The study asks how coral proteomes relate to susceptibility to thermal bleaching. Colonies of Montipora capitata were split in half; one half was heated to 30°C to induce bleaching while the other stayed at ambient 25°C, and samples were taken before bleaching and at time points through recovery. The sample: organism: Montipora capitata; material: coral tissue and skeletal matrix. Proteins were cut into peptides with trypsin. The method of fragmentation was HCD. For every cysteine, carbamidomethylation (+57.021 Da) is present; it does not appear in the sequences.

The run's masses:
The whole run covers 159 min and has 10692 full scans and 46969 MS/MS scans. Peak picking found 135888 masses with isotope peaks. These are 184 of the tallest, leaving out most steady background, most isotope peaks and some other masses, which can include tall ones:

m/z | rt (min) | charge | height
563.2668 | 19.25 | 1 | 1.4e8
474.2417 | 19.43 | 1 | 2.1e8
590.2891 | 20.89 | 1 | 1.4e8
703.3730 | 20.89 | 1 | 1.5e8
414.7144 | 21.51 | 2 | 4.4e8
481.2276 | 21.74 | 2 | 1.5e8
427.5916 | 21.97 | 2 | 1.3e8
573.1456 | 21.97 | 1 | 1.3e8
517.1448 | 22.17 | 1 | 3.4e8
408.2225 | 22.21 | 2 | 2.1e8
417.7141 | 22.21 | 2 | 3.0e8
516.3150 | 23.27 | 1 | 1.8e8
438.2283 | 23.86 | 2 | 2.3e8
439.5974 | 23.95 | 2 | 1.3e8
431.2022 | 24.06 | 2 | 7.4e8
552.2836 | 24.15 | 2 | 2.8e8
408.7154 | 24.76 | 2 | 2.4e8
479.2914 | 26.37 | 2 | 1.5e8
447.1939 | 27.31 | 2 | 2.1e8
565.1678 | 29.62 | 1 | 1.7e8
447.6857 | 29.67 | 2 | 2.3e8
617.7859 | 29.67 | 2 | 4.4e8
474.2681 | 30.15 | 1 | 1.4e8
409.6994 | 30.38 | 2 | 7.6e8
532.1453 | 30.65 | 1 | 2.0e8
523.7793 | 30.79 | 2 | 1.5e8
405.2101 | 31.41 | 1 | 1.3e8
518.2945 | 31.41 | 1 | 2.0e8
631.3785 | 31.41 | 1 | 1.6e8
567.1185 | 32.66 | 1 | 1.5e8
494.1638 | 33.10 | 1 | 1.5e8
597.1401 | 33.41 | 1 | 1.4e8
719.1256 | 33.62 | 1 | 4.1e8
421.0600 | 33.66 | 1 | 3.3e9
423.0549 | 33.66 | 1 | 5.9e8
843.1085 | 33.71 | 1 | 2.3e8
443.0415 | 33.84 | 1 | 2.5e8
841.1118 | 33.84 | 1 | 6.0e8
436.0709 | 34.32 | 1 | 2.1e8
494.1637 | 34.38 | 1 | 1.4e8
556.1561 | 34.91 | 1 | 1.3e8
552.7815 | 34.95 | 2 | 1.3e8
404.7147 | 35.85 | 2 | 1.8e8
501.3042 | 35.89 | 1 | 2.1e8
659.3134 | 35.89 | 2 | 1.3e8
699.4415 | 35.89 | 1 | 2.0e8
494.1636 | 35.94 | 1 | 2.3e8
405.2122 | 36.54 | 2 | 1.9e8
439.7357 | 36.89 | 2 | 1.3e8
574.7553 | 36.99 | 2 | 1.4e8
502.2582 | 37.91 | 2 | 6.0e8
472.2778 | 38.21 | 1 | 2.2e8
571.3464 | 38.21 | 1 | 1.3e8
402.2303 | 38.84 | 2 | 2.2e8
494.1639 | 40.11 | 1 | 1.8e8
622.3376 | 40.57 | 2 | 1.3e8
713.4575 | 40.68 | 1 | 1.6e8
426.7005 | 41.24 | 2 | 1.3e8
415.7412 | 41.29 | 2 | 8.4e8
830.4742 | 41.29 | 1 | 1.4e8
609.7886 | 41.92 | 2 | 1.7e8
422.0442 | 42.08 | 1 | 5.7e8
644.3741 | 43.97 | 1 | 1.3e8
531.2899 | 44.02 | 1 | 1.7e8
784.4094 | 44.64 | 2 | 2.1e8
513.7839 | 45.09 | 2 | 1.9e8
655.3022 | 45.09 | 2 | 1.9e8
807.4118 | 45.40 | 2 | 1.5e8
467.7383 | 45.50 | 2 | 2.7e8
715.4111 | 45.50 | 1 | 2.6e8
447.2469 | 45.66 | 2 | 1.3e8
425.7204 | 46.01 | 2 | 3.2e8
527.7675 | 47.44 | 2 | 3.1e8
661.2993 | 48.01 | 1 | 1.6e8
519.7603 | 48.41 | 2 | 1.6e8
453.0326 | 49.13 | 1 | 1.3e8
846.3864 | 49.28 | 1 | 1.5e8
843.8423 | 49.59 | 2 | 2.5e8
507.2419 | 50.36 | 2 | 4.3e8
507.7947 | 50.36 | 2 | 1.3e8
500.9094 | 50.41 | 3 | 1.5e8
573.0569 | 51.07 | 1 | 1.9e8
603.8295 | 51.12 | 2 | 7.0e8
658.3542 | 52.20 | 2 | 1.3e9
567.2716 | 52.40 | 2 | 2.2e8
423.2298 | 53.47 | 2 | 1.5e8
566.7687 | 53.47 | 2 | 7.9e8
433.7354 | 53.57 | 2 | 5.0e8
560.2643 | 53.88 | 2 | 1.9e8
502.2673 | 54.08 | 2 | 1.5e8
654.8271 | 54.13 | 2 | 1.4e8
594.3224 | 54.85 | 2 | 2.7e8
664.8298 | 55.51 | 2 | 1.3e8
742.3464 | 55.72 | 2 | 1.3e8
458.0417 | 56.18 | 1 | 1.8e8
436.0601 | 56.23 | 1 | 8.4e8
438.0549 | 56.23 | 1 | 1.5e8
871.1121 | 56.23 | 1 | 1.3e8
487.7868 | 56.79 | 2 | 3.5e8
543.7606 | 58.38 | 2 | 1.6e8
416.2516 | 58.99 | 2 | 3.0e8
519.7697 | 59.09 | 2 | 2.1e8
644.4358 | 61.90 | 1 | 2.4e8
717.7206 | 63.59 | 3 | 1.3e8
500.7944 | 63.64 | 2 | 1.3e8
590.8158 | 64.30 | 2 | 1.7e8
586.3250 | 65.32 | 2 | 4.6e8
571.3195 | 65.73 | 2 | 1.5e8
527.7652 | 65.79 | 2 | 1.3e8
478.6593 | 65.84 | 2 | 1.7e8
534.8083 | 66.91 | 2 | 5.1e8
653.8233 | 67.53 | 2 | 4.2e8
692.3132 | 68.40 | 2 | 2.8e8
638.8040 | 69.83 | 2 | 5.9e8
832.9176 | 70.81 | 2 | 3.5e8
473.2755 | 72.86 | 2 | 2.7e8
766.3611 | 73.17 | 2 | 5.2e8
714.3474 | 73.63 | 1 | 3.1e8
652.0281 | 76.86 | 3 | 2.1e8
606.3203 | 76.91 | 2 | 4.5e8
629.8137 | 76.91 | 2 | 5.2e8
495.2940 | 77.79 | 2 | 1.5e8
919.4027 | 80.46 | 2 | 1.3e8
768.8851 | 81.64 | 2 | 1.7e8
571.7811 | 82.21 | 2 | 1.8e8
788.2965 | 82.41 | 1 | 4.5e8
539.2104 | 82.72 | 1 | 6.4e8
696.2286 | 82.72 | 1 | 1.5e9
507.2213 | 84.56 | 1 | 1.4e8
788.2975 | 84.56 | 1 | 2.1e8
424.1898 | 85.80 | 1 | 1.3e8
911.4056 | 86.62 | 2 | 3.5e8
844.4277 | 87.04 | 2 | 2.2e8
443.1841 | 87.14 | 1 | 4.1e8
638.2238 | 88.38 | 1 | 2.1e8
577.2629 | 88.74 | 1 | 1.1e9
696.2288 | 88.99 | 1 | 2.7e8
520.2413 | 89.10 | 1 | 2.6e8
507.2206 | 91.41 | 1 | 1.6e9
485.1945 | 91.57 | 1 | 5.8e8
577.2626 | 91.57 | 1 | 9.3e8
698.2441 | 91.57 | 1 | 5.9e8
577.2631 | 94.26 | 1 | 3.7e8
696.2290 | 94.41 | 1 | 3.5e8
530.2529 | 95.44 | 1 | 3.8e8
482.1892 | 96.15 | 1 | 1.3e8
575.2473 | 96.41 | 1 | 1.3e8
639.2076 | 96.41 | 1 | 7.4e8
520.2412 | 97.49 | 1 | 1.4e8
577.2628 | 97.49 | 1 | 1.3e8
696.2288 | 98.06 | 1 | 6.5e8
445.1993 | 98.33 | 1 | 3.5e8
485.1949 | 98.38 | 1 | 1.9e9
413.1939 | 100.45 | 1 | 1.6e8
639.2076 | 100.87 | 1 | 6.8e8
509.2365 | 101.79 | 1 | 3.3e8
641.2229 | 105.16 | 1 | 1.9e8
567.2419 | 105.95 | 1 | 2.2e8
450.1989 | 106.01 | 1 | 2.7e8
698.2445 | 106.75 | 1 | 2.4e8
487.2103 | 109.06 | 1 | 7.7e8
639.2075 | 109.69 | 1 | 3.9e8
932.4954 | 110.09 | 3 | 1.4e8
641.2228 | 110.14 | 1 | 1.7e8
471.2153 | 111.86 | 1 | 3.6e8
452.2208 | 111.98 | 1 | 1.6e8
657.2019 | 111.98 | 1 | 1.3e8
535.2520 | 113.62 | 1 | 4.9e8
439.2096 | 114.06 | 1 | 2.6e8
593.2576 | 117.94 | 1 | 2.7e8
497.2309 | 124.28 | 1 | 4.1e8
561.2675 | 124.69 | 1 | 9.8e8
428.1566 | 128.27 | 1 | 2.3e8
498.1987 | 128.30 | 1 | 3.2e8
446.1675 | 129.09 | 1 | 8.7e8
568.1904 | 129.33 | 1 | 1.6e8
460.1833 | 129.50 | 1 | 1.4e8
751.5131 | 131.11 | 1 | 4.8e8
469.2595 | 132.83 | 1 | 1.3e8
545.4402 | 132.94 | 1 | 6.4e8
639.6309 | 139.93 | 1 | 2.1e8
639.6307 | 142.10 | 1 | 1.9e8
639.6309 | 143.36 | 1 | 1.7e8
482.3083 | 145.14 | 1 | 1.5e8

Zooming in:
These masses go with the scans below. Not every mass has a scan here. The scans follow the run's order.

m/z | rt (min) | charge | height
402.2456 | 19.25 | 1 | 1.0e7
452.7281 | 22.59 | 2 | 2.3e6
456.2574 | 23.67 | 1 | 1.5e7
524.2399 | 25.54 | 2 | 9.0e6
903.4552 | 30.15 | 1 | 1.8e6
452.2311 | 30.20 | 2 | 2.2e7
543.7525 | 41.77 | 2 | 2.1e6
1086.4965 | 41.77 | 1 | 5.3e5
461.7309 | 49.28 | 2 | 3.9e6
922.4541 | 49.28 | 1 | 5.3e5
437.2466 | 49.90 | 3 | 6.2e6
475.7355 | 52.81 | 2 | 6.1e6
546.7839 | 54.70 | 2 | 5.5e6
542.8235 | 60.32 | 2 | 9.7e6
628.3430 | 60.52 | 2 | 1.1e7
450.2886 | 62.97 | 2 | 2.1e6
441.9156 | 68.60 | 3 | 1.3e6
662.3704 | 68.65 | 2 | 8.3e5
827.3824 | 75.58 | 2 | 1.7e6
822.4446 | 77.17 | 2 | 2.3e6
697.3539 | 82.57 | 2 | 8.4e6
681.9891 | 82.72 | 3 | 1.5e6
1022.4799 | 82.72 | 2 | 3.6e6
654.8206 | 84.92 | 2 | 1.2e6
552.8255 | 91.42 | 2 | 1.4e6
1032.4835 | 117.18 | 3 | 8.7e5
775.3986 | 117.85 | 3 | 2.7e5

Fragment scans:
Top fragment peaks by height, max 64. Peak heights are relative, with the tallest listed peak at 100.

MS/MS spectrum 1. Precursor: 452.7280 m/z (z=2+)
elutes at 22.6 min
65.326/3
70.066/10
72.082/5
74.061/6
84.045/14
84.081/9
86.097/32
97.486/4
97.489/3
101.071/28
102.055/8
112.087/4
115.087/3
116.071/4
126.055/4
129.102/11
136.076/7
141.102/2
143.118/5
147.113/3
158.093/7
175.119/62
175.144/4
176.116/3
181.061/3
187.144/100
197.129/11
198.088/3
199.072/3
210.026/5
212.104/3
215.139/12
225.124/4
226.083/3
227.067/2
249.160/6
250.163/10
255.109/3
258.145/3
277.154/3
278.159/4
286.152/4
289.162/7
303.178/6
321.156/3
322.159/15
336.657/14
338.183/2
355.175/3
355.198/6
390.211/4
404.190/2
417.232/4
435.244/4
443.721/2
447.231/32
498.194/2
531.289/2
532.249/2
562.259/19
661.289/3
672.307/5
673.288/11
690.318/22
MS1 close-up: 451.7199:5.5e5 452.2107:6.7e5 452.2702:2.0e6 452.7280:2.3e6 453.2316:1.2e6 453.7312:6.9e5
Potential peptides: {"TLQDGSQR": "99%"}
Annotated peaks: 74.06 a1, 84.05 Imm-Q-NH3, 86.10 Imm-L/I, 101.07 Imm-Q, 112.09 Imm-R-NH3, 158.09 y1-NH3, 175.12 y1, 187.14 a2, 197.13 b2-H2O, 215.14 b2, 286.15 y2-NH3, 303.18 y2, 336.66 y6-H2O 2+, 390.21 y3, 443.72 p-H2O 2+, 447.23 y4, 562.26 y5, 672.31 y6-H2O, 673.29 y6-NH3, 690.32 y6

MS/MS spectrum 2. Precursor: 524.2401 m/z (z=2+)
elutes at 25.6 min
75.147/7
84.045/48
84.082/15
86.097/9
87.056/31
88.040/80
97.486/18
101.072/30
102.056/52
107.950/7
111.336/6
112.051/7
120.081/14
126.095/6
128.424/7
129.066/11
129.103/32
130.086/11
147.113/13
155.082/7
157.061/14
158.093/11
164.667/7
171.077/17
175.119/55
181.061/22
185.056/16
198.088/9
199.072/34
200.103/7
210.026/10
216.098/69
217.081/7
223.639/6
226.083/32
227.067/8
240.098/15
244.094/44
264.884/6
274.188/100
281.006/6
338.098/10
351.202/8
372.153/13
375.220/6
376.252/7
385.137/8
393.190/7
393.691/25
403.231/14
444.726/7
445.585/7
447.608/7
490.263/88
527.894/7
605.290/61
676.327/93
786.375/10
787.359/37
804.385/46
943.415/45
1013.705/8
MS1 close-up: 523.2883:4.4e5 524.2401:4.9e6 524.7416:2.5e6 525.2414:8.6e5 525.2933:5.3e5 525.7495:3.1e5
Potential peptides: {"NEQADSEVR": "99%"}
Annotated peaks: 84.05 Imm-E-H2O, 87.06 a1, 88.04 Imm-D, 101.07 Imm-Q, 102.06 Imm-E, 158.09 y1-NH3, 175.12 y1, 199.07 int. SE-H2O, 200.10 int. QA, 216.10 a2, 217.08 int. SE, 226.08 b2-H2O, 227.07 b2-NH3, 244.09 b2, 274.19 y2, 372.15 b3, 393.69 y7-H2O 2+, 403.23 y3, 490.26 y4, 605.29 y5, 676.33 y6, 786.38 y7-H2O, 787.36 y7-NH3, 804.39 y7

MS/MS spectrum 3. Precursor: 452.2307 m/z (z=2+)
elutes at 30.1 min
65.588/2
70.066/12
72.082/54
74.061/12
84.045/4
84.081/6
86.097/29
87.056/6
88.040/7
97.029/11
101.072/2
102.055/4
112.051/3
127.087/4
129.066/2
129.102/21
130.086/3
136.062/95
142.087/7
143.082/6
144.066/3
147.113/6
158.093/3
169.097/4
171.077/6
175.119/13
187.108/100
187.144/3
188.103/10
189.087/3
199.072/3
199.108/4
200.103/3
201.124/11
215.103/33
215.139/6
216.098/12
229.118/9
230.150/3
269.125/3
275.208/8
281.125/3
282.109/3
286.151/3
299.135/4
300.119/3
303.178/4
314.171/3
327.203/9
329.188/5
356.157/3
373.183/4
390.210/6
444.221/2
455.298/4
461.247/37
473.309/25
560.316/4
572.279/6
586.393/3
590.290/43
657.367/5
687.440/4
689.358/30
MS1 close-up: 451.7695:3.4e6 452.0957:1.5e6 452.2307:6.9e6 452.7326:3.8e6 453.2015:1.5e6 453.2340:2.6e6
Potential peptides: {"DVVEASQR": "98%"}
Annotated peaks: 72.08 Imm-V, 84.05 Imm-E-H2O, 88.04 a1, 101.07 Imm-Q, 102.06 Imm-E, 158.09 y1-NH3, 175.12 y1, 187.11 a2, 188.10 int. SQ-CO, 201.12 int. VE-CO, 215.10 b2, 216.10 int. SQ, 229.12 int. VE, 286.15 y2-NH3, 303.18 y2, 314.17 b3, 373.18 y3-NH3, 390.21 y3, 444.22 y4-NH3, 461.25 y4, 572.28 y5-H2O, 590.29 y5, 689.36 y6

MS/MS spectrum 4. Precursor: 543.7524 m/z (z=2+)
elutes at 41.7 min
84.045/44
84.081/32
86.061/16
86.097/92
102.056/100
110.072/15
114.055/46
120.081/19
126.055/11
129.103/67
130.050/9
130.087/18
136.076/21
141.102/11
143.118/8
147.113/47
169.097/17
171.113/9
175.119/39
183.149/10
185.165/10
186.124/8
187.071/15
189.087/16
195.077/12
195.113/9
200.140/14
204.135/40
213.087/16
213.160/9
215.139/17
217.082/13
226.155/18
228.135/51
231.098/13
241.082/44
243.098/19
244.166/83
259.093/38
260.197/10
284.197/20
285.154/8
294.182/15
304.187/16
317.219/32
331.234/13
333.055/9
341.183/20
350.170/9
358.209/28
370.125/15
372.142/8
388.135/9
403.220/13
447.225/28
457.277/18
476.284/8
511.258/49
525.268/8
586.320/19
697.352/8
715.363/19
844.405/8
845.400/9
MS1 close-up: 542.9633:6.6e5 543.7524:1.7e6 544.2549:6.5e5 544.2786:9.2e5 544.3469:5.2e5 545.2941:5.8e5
Potential peptides: {"[+42.0106]-AEEEEVNPK": "99%"}
Annotated peaks: 84.05 Imm-E-H2O, 84.08 Imm-K-NH3, 86.06 a1, 102.06 Imm-E, 114.06 b1, 129.10 y1-H2O, 130.09 y1-NH3, 147.11 y1, 226.16 y2-H2O, 243.10 b2, 244.17 y2, 285.15 y5-NH3 2+, 341.18 y3-NH3, 358.21 y3, 370.13 int. EEE-H2O, 372.14 b3, 388.14 int. EEE, 457.28 y4, 586.32 y5, 697.35 y6-H2O, 715.36 y6, 844.41 y7

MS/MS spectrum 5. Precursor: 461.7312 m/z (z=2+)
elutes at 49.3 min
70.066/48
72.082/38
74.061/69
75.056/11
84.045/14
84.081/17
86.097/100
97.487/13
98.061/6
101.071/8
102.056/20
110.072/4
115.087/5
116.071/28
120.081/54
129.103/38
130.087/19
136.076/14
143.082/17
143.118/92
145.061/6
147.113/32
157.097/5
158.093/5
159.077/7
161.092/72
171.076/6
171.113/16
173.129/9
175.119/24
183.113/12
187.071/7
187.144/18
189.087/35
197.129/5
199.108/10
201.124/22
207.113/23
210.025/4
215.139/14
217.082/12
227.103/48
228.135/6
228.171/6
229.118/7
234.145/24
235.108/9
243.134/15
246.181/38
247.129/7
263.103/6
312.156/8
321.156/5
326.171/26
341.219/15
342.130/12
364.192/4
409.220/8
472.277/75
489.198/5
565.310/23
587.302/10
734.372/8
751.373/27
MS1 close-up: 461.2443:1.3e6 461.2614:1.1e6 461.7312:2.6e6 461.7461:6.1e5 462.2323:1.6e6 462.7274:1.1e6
Potential peptides: {"TSFDPQ[+0.9840]VK": "98%"}
Annotated peaks: 70.07 Imm-P, 72.08 Imm-V, 74.06 a1, 84.08 Imm-K-NH3, 120.08 Imm-F, 129.10 y1-H2O, 130.09 y1-NH3, 147.11 y1, 161.09 a2, 171.08 b2-H2O, 189.09 b2, 228.17 y2-H2O, 246.18 y2, 326.17 int. PQ[+0.9840]V, 342.13 int. DPQ[+0.9840], 472.28 y4, 489.20 int. FDPQ[+0.9840], 587.30 y5, 734.37 y6

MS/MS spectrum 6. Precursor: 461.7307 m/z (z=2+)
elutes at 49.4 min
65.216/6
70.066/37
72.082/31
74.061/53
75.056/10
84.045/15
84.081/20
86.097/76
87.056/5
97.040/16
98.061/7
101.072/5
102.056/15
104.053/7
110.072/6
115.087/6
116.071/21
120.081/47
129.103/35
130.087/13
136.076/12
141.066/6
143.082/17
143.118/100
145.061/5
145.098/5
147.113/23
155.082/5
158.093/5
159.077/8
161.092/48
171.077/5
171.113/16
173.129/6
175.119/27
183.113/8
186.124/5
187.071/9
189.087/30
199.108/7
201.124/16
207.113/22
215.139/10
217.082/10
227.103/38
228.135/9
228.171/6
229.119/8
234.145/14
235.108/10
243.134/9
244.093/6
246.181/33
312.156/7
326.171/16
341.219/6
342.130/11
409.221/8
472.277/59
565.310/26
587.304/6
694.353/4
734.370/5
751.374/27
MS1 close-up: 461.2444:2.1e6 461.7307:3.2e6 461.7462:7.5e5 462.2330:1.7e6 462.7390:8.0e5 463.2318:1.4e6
The same precursor as scan 5 and at about the same time. The peaks in common include scan 5's b2, y1, y2, y4, y5 and y6.
Potential peptides: {"TSFDPQ[+0.9840]VK": "98%"}
Annotated peaks: 70.07 Imm-P, 72.08 Imm-V, 74.06 a1, 84.08 Imm-K-NH3, 120.08 Imm-F, 129.10 y1-H2O, 130.09 y1-NH3, 147.11 y1, 161.09 a2, 171.08 b2-H2O, 189.09 b2, 228.17 y2-H2O, 246.18 y2, 326.17 int. PQ[+0.9840]V, 342.13 int. DPQ[+0.9840], 472.28 y4, 587.30 y5, 734.37 y6

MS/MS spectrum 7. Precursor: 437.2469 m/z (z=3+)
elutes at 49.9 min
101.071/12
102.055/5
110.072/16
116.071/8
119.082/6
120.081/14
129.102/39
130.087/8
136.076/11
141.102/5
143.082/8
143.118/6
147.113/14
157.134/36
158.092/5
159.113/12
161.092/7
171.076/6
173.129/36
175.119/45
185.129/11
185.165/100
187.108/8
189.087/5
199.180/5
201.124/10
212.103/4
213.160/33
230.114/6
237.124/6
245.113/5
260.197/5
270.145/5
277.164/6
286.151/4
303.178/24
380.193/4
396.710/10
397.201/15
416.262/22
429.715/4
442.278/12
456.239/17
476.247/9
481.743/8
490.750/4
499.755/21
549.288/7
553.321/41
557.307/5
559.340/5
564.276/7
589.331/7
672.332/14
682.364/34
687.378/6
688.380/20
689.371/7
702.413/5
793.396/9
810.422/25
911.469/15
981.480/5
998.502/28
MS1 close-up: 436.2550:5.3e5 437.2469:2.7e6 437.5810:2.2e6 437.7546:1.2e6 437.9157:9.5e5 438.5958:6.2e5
Potential peptides: {"VLVSTQEHIQR": "99%"}
Annotated peaks: 101.07 Imm-Q, 102.06 Imm-E, 110.07 Imm-H, 158.09 y1-NH3, 159.11 int. VS-CO, 161.09 int. ST-CO, 171.08 int. ST-H2O, 175.12 y1, 185.17 a2, 187.11 int. VS, 189.09 int. ST, 212.10 int. TQ-H2O, 213.16 b2, 230.11 int. TQ, 277.16 y4 2+, 286.15 y2-NH3, 303.18 y2, 380.19 int. EHI, 396.71 y6-H2O 2+, 397.20 y6-NH3 2+, 416.26 y3, 456.24 y7 2+, 490.75 y8-H2O 2+, 499.76 y8 2+, 549.29 y9 2+, 553.32 y4, 682.36 y5, 793.40 y6-NH3, 810.42 y6, 911.47 y7, 981.48 y8-NH3, 998.50 y8

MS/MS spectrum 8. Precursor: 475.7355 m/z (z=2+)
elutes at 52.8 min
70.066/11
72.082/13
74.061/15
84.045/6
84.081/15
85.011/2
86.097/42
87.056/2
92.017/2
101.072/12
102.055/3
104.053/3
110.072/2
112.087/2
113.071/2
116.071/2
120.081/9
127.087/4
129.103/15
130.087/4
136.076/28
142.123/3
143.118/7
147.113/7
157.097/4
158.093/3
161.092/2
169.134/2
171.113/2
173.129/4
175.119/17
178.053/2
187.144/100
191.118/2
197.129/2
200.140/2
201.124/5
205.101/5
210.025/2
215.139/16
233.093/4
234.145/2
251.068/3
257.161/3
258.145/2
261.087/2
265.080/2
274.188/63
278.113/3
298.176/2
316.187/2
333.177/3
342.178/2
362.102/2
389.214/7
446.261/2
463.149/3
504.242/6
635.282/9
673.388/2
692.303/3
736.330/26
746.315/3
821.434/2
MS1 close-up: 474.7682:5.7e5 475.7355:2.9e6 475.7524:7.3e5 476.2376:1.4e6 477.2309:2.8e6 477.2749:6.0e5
Potential peptides: {"TLTMDDVR": "99%"}
Annotated peaks: 72.08 Imm-V, 74.06 a1, 86.10 Imm-L/I, 104.05 Imm-M, 112.09 Imm-R-NH3, 158.09 y1-NH3, 175.12 y1, 187.14 a2, 197.13 b2-H2O, 215.14 b2, 257.16 y2-NH3, 274.19 y2, 298.18 b3-H2O, 316.19 b3, 362.10 int. MDD, 389.21 y3, 463.15 int. TMDD, 504.24 y4, 635.28 y5, 736.33 y6

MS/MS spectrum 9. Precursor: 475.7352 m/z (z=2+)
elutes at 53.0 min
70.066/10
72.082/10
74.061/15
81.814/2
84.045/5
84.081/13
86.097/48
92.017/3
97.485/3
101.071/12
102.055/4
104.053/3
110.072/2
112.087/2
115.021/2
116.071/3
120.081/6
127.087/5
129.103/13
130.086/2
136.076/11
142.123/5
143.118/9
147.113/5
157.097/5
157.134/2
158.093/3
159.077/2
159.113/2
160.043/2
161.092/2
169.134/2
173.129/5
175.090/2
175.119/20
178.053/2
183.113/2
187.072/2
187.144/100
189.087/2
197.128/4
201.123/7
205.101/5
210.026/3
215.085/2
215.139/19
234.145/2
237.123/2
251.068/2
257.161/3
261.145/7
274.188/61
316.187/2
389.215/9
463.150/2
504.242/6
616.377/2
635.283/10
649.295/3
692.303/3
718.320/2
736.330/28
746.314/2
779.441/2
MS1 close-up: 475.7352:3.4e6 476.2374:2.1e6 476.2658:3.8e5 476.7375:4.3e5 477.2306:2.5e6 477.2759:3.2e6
The same precursor as scan 8 and at about the same time. The peaks in common include that scan's b2, b3, y1, y2, y3, y4, y5 and y6.
Potential peptides: {"TLTMDDVR": "99%"}
Annotated peaks: 72.08 Imm-V, 74.06 a1, 86.10 Imm-L/I, 104.05 Imm-M, 112.09 Imm-R-NH3, 158.09 y1-NH3, 175.12 y1, 187.14 a2, 197.13 b2-H2O, 215.14 b2, 257.16 y2-NH3, 274.19 y2, 316.19 b3, 389.22 y3, 463.15 int. TMDD, 504.24 y4, 635.28 y5, 718.32 y6-H2O, 736.33 y6

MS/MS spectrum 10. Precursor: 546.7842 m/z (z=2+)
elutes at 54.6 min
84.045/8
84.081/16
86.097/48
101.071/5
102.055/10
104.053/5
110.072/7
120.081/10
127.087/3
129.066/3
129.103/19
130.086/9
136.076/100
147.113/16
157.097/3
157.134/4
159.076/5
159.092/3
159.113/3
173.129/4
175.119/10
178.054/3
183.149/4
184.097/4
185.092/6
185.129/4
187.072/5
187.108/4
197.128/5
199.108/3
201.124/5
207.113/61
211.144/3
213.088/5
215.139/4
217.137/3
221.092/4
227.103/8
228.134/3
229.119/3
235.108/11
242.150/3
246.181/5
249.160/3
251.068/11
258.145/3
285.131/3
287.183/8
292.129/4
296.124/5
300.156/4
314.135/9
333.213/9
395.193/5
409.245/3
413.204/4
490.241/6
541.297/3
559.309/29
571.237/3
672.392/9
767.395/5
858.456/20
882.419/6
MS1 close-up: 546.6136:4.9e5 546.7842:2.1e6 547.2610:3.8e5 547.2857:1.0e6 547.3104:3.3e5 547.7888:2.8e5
Potential peptides: {"AYGELPESVK": "99%"}
Annotated peaks: 84.05 Imm-E-H2O, 84.08 Imm-K-NH3, 86.10 Imm-L/I, 102.06 Imm-E, 129.10 y1-H2O, 130.09 y1-NH3, 136.08 Imm-Y, 147.11 y1, 159.08 int. GE-CO, 159.11 int. SV-CO, 183.15 int. LP-CO, 187.07 int. GE, 187.11 int. SV, 199.11 int. PE-CO, 207.11 a2, 211.14 int. LP, 221.09 int. YG, 227.10 int. PE, 235.11 b2, 246.18 y2, 292.13 b3, 296.12 int. PES-H2O, 300.16 int. GEL, 314.14 int. PES, 333.21 y3, 413.20 int. PESV, 541.30 y5-H2O, 559.31 y5, 672.39 y6, 858.46 y8

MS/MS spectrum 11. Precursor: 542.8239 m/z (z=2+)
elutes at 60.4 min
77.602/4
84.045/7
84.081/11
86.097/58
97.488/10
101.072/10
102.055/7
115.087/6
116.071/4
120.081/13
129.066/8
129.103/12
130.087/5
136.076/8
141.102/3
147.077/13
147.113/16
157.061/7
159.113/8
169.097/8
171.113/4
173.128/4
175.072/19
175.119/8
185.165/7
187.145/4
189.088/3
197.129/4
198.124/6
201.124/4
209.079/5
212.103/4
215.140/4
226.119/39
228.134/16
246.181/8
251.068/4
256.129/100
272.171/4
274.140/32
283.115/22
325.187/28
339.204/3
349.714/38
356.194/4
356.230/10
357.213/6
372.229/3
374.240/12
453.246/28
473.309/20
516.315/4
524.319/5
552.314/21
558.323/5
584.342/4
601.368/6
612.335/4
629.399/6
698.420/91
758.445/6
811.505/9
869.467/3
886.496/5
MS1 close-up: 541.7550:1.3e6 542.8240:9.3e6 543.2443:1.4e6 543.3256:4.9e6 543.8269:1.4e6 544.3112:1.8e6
Potential peptides: {"SSVLPQVQVK": "99%"}
Annotated peaks: 84.05 Imm-Q-NH3, 84.08 Imm-K-NH3, 86.10 Imm-L/I, 101.07 Imm-Q, 129.10 y1-H2O, 130.09 y1-NH3, 147.08 a2, 147.11 y1, 157.06 b2-H2O, 175.07 b2, 198.12 int. PQ-CO, 226.12 int. PQ, 228.13 int. QV, 246.18 y2, 256.13 b3-H2O, 274.14 b3, 325.19 int. PQV, 339.20 int. LPQ, 349.71 y6 2+, 356.19 int. QVQ, 356.23 y3-H2O, 357.21 y3-NH3, 374.24 y3, 453.25 int. PQVQ, 473.31 y4, 552.31 int. PQVQV, 584.34 y5-NH3, 601.37 y5, 612.34 b6, 698.42 y6, 811.51 y7

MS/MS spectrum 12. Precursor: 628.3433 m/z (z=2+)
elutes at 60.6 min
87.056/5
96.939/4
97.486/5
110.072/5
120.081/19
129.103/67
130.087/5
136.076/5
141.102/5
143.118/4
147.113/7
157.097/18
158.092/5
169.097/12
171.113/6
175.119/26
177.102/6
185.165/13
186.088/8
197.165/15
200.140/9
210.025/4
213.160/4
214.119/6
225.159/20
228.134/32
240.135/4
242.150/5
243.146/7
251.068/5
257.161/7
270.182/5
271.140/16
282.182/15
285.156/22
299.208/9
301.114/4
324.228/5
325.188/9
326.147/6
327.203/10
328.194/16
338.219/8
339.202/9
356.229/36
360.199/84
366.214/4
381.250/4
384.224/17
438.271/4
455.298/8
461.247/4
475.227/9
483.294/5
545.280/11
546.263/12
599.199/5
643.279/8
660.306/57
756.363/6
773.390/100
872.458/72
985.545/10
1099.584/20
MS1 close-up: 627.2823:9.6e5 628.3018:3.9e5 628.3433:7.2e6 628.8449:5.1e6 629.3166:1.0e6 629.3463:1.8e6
Potential peptides: {"GVGGLVINADGQR": "99%"}
Annotated peaks: 87.06 Imm-N, 129.10 a2, 143.12 int. GL-CO, 157.10 b2, 158.09 y1-NH3, 171.11 int. GL, 175.12 y1, 185.17 int. LV-CO, 186.09 int. NA, 200.14 int. IN-CO, 213.16 int. LV, 214.12 b3, 228.13 int. IN, 243.15 a4, 270.18 int. GLV, 271.14 b4, 301.11 int. NAD, 327.20 int. VIN, 356.23 a5, 360.20 y3, 366.21 b5-H2O, 384.22 b5, 455.30 a6, 475.23 y4, 483.29 b6, 546.26 y5, 643.28 y6-NH3, 660.31 y6, 756.36 y7-NH3, 773.39 y7, 872.46 y8, 985.55 y9, 1099.58 y11

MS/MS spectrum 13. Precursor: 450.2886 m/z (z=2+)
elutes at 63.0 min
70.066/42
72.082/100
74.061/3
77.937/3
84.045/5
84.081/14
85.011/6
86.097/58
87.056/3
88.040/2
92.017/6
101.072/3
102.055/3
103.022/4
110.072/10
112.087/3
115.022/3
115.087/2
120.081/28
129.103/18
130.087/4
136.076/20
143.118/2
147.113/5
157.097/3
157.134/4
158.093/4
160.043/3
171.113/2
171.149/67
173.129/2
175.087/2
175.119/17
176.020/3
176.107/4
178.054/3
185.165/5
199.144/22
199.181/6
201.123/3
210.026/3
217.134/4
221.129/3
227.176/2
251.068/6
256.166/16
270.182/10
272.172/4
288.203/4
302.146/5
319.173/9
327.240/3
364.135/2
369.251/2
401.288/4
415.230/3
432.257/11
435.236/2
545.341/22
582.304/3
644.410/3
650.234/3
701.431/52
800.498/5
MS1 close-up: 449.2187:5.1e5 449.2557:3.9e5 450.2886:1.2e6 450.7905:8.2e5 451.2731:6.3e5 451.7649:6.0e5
Potential peptides: {"VVGVLLGSR": "99%"}
Annotated peaks: 72.08 Imm-V, 86.10 Imm-L/I, 112.09 Imm-R-NH3, 129.10 int. VG-CO, 143.12 int. LG-CO, 157.10 int. VG, 158.09 y1-NH3, 171.11 int. LG, 171.15 a2, 175.12 y1, 199.14 b2, 199.18 int. LL-CO, 227.18 int. LL, 256.17 b3, 270.18 int. GVL, 302.15 y3-NH3, 319.17 y3, 369.25 int. VGVL, 415.23 y4-NH3, 432.26 y4, 545.34 y5, 644.41 y6, 701.43 y7, 800.50 y8

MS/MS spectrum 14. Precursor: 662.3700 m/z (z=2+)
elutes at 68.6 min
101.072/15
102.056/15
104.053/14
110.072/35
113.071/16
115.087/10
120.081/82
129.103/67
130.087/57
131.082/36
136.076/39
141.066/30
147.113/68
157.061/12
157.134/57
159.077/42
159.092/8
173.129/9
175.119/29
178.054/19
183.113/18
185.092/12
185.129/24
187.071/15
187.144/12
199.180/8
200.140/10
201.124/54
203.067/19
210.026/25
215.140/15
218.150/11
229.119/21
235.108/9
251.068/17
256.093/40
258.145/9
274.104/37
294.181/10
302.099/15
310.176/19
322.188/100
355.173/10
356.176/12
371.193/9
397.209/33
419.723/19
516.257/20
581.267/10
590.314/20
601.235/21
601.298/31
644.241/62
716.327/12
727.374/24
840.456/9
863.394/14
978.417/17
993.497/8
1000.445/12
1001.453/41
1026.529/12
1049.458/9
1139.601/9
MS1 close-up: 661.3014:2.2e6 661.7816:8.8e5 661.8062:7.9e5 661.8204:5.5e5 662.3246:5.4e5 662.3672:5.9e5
Potential peptides: {"AIIDAIHSGDLAK": "99%"}
Annotated peaks: 110.07 Imm-H, 129.10 y1-H2O, 130.09 y1-NH3, 147.11 y1, 157.13 a2, 185.13 b2, 200.14 y2-H2O, 201.12 y2-NH3, 218.15 y2, 322.19 int. AIH, 590.31 y6, 727.37 y7, 840.46 y8, 993.50 b10, 1026.53 y10, 1139.60 y11

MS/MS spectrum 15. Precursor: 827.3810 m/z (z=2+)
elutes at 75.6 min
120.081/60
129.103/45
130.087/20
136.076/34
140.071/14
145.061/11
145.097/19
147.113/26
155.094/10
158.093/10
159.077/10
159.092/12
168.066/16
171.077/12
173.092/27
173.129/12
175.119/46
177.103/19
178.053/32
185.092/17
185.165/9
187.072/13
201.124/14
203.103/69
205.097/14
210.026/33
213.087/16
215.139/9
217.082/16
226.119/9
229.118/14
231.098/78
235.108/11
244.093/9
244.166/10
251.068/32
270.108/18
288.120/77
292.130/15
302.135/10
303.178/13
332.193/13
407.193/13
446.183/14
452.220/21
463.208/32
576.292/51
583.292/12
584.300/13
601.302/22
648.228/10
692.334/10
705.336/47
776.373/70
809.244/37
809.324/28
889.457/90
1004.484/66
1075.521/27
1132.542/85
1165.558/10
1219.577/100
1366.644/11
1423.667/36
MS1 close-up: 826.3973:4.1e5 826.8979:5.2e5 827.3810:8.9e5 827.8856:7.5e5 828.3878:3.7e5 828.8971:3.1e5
Potential peptides: {"TEGFSGADLAELCQR": "99%"}
Annotated peaks: 120.08 Imm-F, 145.06 int. SG, 158.09 y1-NH3, 159.08 int. EG-CO, 175.12 y1, 177.10 int. GF-CO, 187.07 int. EG, 201.12 int. DL-CO, 203.10 a2, 205.10 int. GF, 213.09 b2-H2O, 229.12 int. DL, 231.10 b2, 235.11 int. FS, 244.09 int. GAD, 270.11 b3-H2O, 288.12 b3, 292.13 int. GFS, 303.18 y2, 446.18 y3-NH3, 463.21 y3, 576.29 y4, 705.34 y5, 776.37 y6, 889.46 y7, 1004.48 y8, 1075.52 y9, 1132.54 y10, 1219.58 y11, 1366.64 y12, 1423.67 y13

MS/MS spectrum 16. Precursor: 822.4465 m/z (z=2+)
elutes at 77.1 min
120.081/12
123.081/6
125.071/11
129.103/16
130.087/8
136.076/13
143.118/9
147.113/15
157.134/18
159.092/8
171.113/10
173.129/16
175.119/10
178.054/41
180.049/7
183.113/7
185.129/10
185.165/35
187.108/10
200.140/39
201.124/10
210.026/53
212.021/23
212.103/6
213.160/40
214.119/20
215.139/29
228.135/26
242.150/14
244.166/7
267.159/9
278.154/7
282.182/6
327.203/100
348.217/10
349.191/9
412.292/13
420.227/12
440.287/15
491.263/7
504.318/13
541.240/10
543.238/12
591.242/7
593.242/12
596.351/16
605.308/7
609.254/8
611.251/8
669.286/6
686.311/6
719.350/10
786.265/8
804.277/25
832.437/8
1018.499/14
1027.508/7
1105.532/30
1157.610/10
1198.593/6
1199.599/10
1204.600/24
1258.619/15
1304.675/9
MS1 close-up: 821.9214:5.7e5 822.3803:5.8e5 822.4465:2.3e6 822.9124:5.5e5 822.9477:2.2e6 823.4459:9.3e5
Potential peptides: {"IVNIVSGELNNAAAMK": "99%"}
Annotated peaks: 129.10 y1-H2O, 130.09 y1-NH3, 147.11 y1, 185.17 a2, 213.16 b2, 214.12 int. AAA, 278.15 y2, 327.20 b3, 349.19 y3, 412.29 a4, 420.23 y4, 440.29 b4, 491.26 y5, 605.31 y6, 719.35 y7, 832.44 y8, 1018.50 y10, 1105.53 y11, 1204.60 y12

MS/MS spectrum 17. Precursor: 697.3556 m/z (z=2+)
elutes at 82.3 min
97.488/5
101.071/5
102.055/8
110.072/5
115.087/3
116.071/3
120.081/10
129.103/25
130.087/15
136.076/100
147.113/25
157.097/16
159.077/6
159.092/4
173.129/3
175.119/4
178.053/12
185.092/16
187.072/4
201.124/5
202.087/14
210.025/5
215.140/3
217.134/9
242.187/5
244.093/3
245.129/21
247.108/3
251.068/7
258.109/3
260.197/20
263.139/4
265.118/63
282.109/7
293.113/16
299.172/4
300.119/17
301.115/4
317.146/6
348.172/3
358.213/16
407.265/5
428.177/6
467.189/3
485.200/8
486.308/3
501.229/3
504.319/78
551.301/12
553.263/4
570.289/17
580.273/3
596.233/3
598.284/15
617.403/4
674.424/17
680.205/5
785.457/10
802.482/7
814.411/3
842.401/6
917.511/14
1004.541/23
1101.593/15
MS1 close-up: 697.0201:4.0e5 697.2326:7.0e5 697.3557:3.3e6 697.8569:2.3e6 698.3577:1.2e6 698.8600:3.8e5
Potential peptides: {"YEPSDQGLPFLK": "99%"}
Annotated peaks: 101.07 Imm-Q, 102.06 Imm-E, 120.08 Imm-F, 129.10 y1-H2O, 130.09 y1-NH3, 136.08 Imm-Y, 147.11 y1, 157.10 int. PS-CO, 185.09 int. PS, 217.13 int. PF-CO, 242.19 y2-H2O, 244.09 int. DQ, 245.13 int. PF, 260.20 y2, 265.12 a2, 282.11 int. PSD-H2O, 293.11 b2, 299.17 int. QGL, 300.12 int. PSD, 301.12 int. DQG, 358.21 int. LPF, 407.27 y3, 428.18 int. PSDQ, 485.20 int. PSDQG, 486.31 y4-H2O, 504.32 y4, 551.30 y10 2+, 598.28 int. PSDQGL, 617.40 y5, 674.42 y6, 785.46 y7-NH3, 802.48 y7, 917.51 y8, 1004.54 y9, 1101.59 y10

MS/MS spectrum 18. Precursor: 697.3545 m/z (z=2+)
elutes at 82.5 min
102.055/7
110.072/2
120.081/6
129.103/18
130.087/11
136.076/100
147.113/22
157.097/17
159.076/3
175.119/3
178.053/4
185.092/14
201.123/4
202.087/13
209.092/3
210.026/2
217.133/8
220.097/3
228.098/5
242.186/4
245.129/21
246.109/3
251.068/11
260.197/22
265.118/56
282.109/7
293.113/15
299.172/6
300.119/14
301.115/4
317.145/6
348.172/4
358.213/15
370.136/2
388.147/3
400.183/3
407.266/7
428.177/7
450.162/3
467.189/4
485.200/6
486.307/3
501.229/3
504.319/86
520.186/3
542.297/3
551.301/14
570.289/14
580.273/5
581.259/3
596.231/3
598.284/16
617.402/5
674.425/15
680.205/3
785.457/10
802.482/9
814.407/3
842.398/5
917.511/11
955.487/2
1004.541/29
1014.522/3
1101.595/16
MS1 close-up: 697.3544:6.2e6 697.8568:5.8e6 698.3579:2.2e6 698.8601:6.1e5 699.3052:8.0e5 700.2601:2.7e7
The same precursor as scan 17 and at about the same time. Recurring here: scan 17's y4, y5, y6, y7, y8, y9, y10 and y10 2+.
Potential peptides: {"YEPSDQGLPFLK": "99%"}
Annotated peaks: 102.06 Imm-E, 120.08 Imm-F, 129.10 y1-H2O, 130.09 y1-NH3, 136.08 Imm-Y, 147.11 y1, 157.10 int. PS-CO, 185.09 int. PS, 217.13 int. PF-CO, 242.19 y2-H2O, 245.13 int. PF, 260.20 y2, 265.12 a2, 282.11 int. PSD-H2O, 293.11 b2, 299.17 int. QGL, 300.12 int. PSD, 301.12 int. DQG, 358.21 int. LPF, 388.15 int. SDQG, 407.27 y3, 428.18 int. PSDQ, 485.20 int. PSDQG, 486.31 y4-H2O, 504.32 y4, 542.30 y10-H2O 2+, 551.30 y10 2+, 598.28 int. PSDQGL, 617.40 y5, 674.43 y6, 785.46 y7-NH3, 802.48 y7, 917.51 y8, 1004.54 y9, 1101.60 y10

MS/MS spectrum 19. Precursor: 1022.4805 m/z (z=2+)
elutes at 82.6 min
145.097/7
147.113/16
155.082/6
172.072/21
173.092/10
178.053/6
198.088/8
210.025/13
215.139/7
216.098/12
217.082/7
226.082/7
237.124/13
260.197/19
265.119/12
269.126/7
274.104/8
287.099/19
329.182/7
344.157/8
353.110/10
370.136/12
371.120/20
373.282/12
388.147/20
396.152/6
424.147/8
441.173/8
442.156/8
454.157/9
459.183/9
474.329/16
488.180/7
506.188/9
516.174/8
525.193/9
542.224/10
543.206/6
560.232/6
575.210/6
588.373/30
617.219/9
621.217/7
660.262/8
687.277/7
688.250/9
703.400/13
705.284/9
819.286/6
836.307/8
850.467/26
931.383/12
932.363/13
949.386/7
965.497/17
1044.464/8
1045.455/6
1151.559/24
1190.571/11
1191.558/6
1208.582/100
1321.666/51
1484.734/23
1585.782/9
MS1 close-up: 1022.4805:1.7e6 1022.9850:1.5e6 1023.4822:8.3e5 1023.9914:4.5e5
Potential peptides: {"ATNGDTYLGGEDFDNTLLK": "99%"}
Annotated peaks: 145.10 a2, 147.11 y1, 155.08 b2-H2O, 172.07 int. NG, 173.09 b2, 198.09 int. TN-H2O, 215.14 int. TL, 216.10 int. TN, 217.08 int. DT, 237.12 int. TY-CO, 260.20 y2, 265.12 int. TY, 269.13 b3-H2O, 274.10 int. GDT, 287.10 int. NGD, 329.18 int. NTL, 344.16 b4, 373.28 y3, 388.15 int. TNGD, 441.17 b5-H2O, 442.16 b5-NH3, 459.18 b5, 474.33 y4, 542.22 b6-H2O, 543.21 b6-NH3, 560.23 b6, 588.37 y5, 703.40 y6, 705.28 b7-H2O, 850.47 y7, 965.50 y8, 1151.56 y10, 1190.57 y11-H2O, 1191.56 y11-NH3, 1208.58 y11, 1321.67 y12, 1484.73 y13, 1585.78 y14

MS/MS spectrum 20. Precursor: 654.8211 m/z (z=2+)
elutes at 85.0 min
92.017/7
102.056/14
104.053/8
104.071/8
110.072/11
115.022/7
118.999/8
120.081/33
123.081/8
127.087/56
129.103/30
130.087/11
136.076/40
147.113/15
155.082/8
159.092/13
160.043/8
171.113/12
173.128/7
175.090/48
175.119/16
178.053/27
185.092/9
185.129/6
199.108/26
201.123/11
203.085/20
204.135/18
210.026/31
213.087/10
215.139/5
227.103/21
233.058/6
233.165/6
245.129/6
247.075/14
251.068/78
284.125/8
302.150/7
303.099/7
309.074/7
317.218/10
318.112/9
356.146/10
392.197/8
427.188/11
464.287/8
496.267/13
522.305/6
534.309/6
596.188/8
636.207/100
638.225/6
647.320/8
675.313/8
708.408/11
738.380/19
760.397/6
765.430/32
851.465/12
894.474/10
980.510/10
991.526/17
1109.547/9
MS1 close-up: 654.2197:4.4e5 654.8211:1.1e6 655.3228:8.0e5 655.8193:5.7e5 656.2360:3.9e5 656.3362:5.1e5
Potential peptides: {"AMDPEGPFFLGK": "99%"}
Annotated peaks: 102.06 Imm-E, 104.05 Imm-M, 120.08 Imm-F, 129.10 y1-H2O, 130.09 y1-NH3, 147.11 y1, 175.09 a2, 203.09 b2, 204.14 y2, 284.13 int. PEG, 302.15 int. GPF, 317.22 y3, 318.11 b3, 392.20 int. PFF, 464.29 y4, 496.27 y9 2+, 675.31 int. PEGPFF, 708.41 y6, 765.43 y7, 894.47 y8, 991.53 y9

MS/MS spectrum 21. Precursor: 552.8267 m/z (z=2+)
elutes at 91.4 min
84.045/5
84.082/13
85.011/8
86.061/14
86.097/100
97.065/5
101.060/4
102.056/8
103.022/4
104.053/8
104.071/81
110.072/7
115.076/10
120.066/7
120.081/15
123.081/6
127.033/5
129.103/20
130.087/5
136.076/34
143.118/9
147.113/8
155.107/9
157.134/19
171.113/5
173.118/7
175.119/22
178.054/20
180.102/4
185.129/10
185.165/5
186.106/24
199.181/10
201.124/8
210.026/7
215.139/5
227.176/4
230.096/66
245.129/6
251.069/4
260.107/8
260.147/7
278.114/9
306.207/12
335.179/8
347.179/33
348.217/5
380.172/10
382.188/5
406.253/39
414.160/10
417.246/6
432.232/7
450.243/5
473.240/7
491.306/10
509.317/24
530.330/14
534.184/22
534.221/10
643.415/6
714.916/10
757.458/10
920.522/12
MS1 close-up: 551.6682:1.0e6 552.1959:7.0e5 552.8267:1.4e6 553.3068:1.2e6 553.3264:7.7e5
Potential peptides: {"ALYNILLER": "90%"}
Annotated peaks: 84.05 Imm-E-H2O, 86.10 Imm-L/I, 102.06 Imm-E, 136.08 Imm-Y, 157.13 a2, 175.12 y1, 185.13 b2, 417.25 y3, 530.33 y4, 643.42 y5, 757.46 y6, 920.52 y7

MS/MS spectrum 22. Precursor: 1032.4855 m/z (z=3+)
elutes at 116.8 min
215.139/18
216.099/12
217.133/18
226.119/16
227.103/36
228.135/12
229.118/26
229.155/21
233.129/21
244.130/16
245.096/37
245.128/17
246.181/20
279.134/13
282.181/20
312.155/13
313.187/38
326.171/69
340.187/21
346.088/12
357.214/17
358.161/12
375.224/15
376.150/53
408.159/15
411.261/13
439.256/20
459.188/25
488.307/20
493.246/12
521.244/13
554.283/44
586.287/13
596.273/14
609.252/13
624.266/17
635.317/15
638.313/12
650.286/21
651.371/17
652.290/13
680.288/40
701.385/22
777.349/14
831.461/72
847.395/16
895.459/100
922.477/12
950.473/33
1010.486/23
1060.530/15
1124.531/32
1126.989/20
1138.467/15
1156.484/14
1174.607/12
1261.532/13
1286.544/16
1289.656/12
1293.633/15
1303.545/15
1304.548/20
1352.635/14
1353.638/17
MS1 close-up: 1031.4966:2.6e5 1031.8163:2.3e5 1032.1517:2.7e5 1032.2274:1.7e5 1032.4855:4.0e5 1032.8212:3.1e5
Potential peptides: no reliable match

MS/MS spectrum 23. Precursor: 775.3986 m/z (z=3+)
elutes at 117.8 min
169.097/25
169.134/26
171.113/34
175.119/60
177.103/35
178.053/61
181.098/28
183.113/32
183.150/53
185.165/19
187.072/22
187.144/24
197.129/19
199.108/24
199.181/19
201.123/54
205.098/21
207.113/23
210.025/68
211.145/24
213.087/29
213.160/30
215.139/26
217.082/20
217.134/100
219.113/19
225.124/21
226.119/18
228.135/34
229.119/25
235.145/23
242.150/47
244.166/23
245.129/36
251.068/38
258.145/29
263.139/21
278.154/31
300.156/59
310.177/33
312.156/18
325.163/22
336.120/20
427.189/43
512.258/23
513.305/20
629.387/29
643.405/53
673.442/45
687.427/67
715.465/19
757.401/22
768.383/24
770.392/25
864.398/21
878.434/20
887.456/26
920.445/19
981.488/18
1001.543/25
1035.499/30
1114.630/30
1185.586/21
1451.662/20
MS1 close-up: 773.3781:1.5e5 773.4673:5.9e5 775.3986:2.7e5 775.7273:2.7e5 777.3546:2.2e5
Potential peptides: not identified

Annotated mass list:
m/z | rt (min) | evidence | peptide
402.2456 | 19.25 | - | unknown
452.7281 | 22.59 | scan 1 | TLQDGSQR
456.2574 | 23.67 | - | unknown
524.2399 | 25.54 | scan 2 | NEQADSEVR
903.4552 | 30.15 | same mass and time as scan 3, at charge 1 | DVVEASQR
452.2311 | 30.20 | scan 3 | DVVEASQR
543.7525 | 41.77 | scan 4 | [+42.0106]-AEEEEVNPK
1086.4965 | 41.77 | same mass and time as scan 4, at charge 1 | [+42.0106]-AEEEEVNPK
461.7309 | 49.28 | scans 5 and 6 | TSFDPQ[+0.9840]VK
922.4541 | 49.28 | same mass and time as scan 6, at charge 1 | TSFDPQ[+0.9840]VK
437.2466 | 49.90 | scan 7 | VLVSTQEHIQR
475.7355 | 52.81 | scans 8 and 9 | TLTMDDVR
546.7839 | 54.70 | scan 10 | AYGELPESVK
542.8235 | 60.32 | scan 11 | SSVLPQVQVK
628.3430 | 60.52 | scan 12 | GVGGLVINADGQR
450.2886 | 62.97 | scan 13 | VVGVLLGSR
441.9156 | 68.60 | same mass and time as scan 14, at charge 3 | AIIDAIHSGDLAK
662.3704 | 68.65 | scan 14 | AIIDAIHSGDLAK
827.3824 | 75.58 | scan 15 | TEGFSGADLAELCQR
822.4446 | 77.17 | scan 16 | IVNIVSGELNNAAAMK
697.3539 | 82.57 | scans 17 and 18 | YEPSDQGLPFLK
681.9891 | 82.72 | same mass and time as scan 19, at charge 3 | ATNGDTYLGGEDFDNTLLK
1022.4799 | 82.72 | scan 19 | ATNGDTYLGGEDFDNTLLK
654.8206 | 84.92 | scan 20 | AMDPEGPFFLGK
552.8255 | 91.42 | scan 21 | ALYNILLER
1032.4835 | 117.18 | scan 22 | unknown
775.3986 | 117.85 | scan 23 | unknown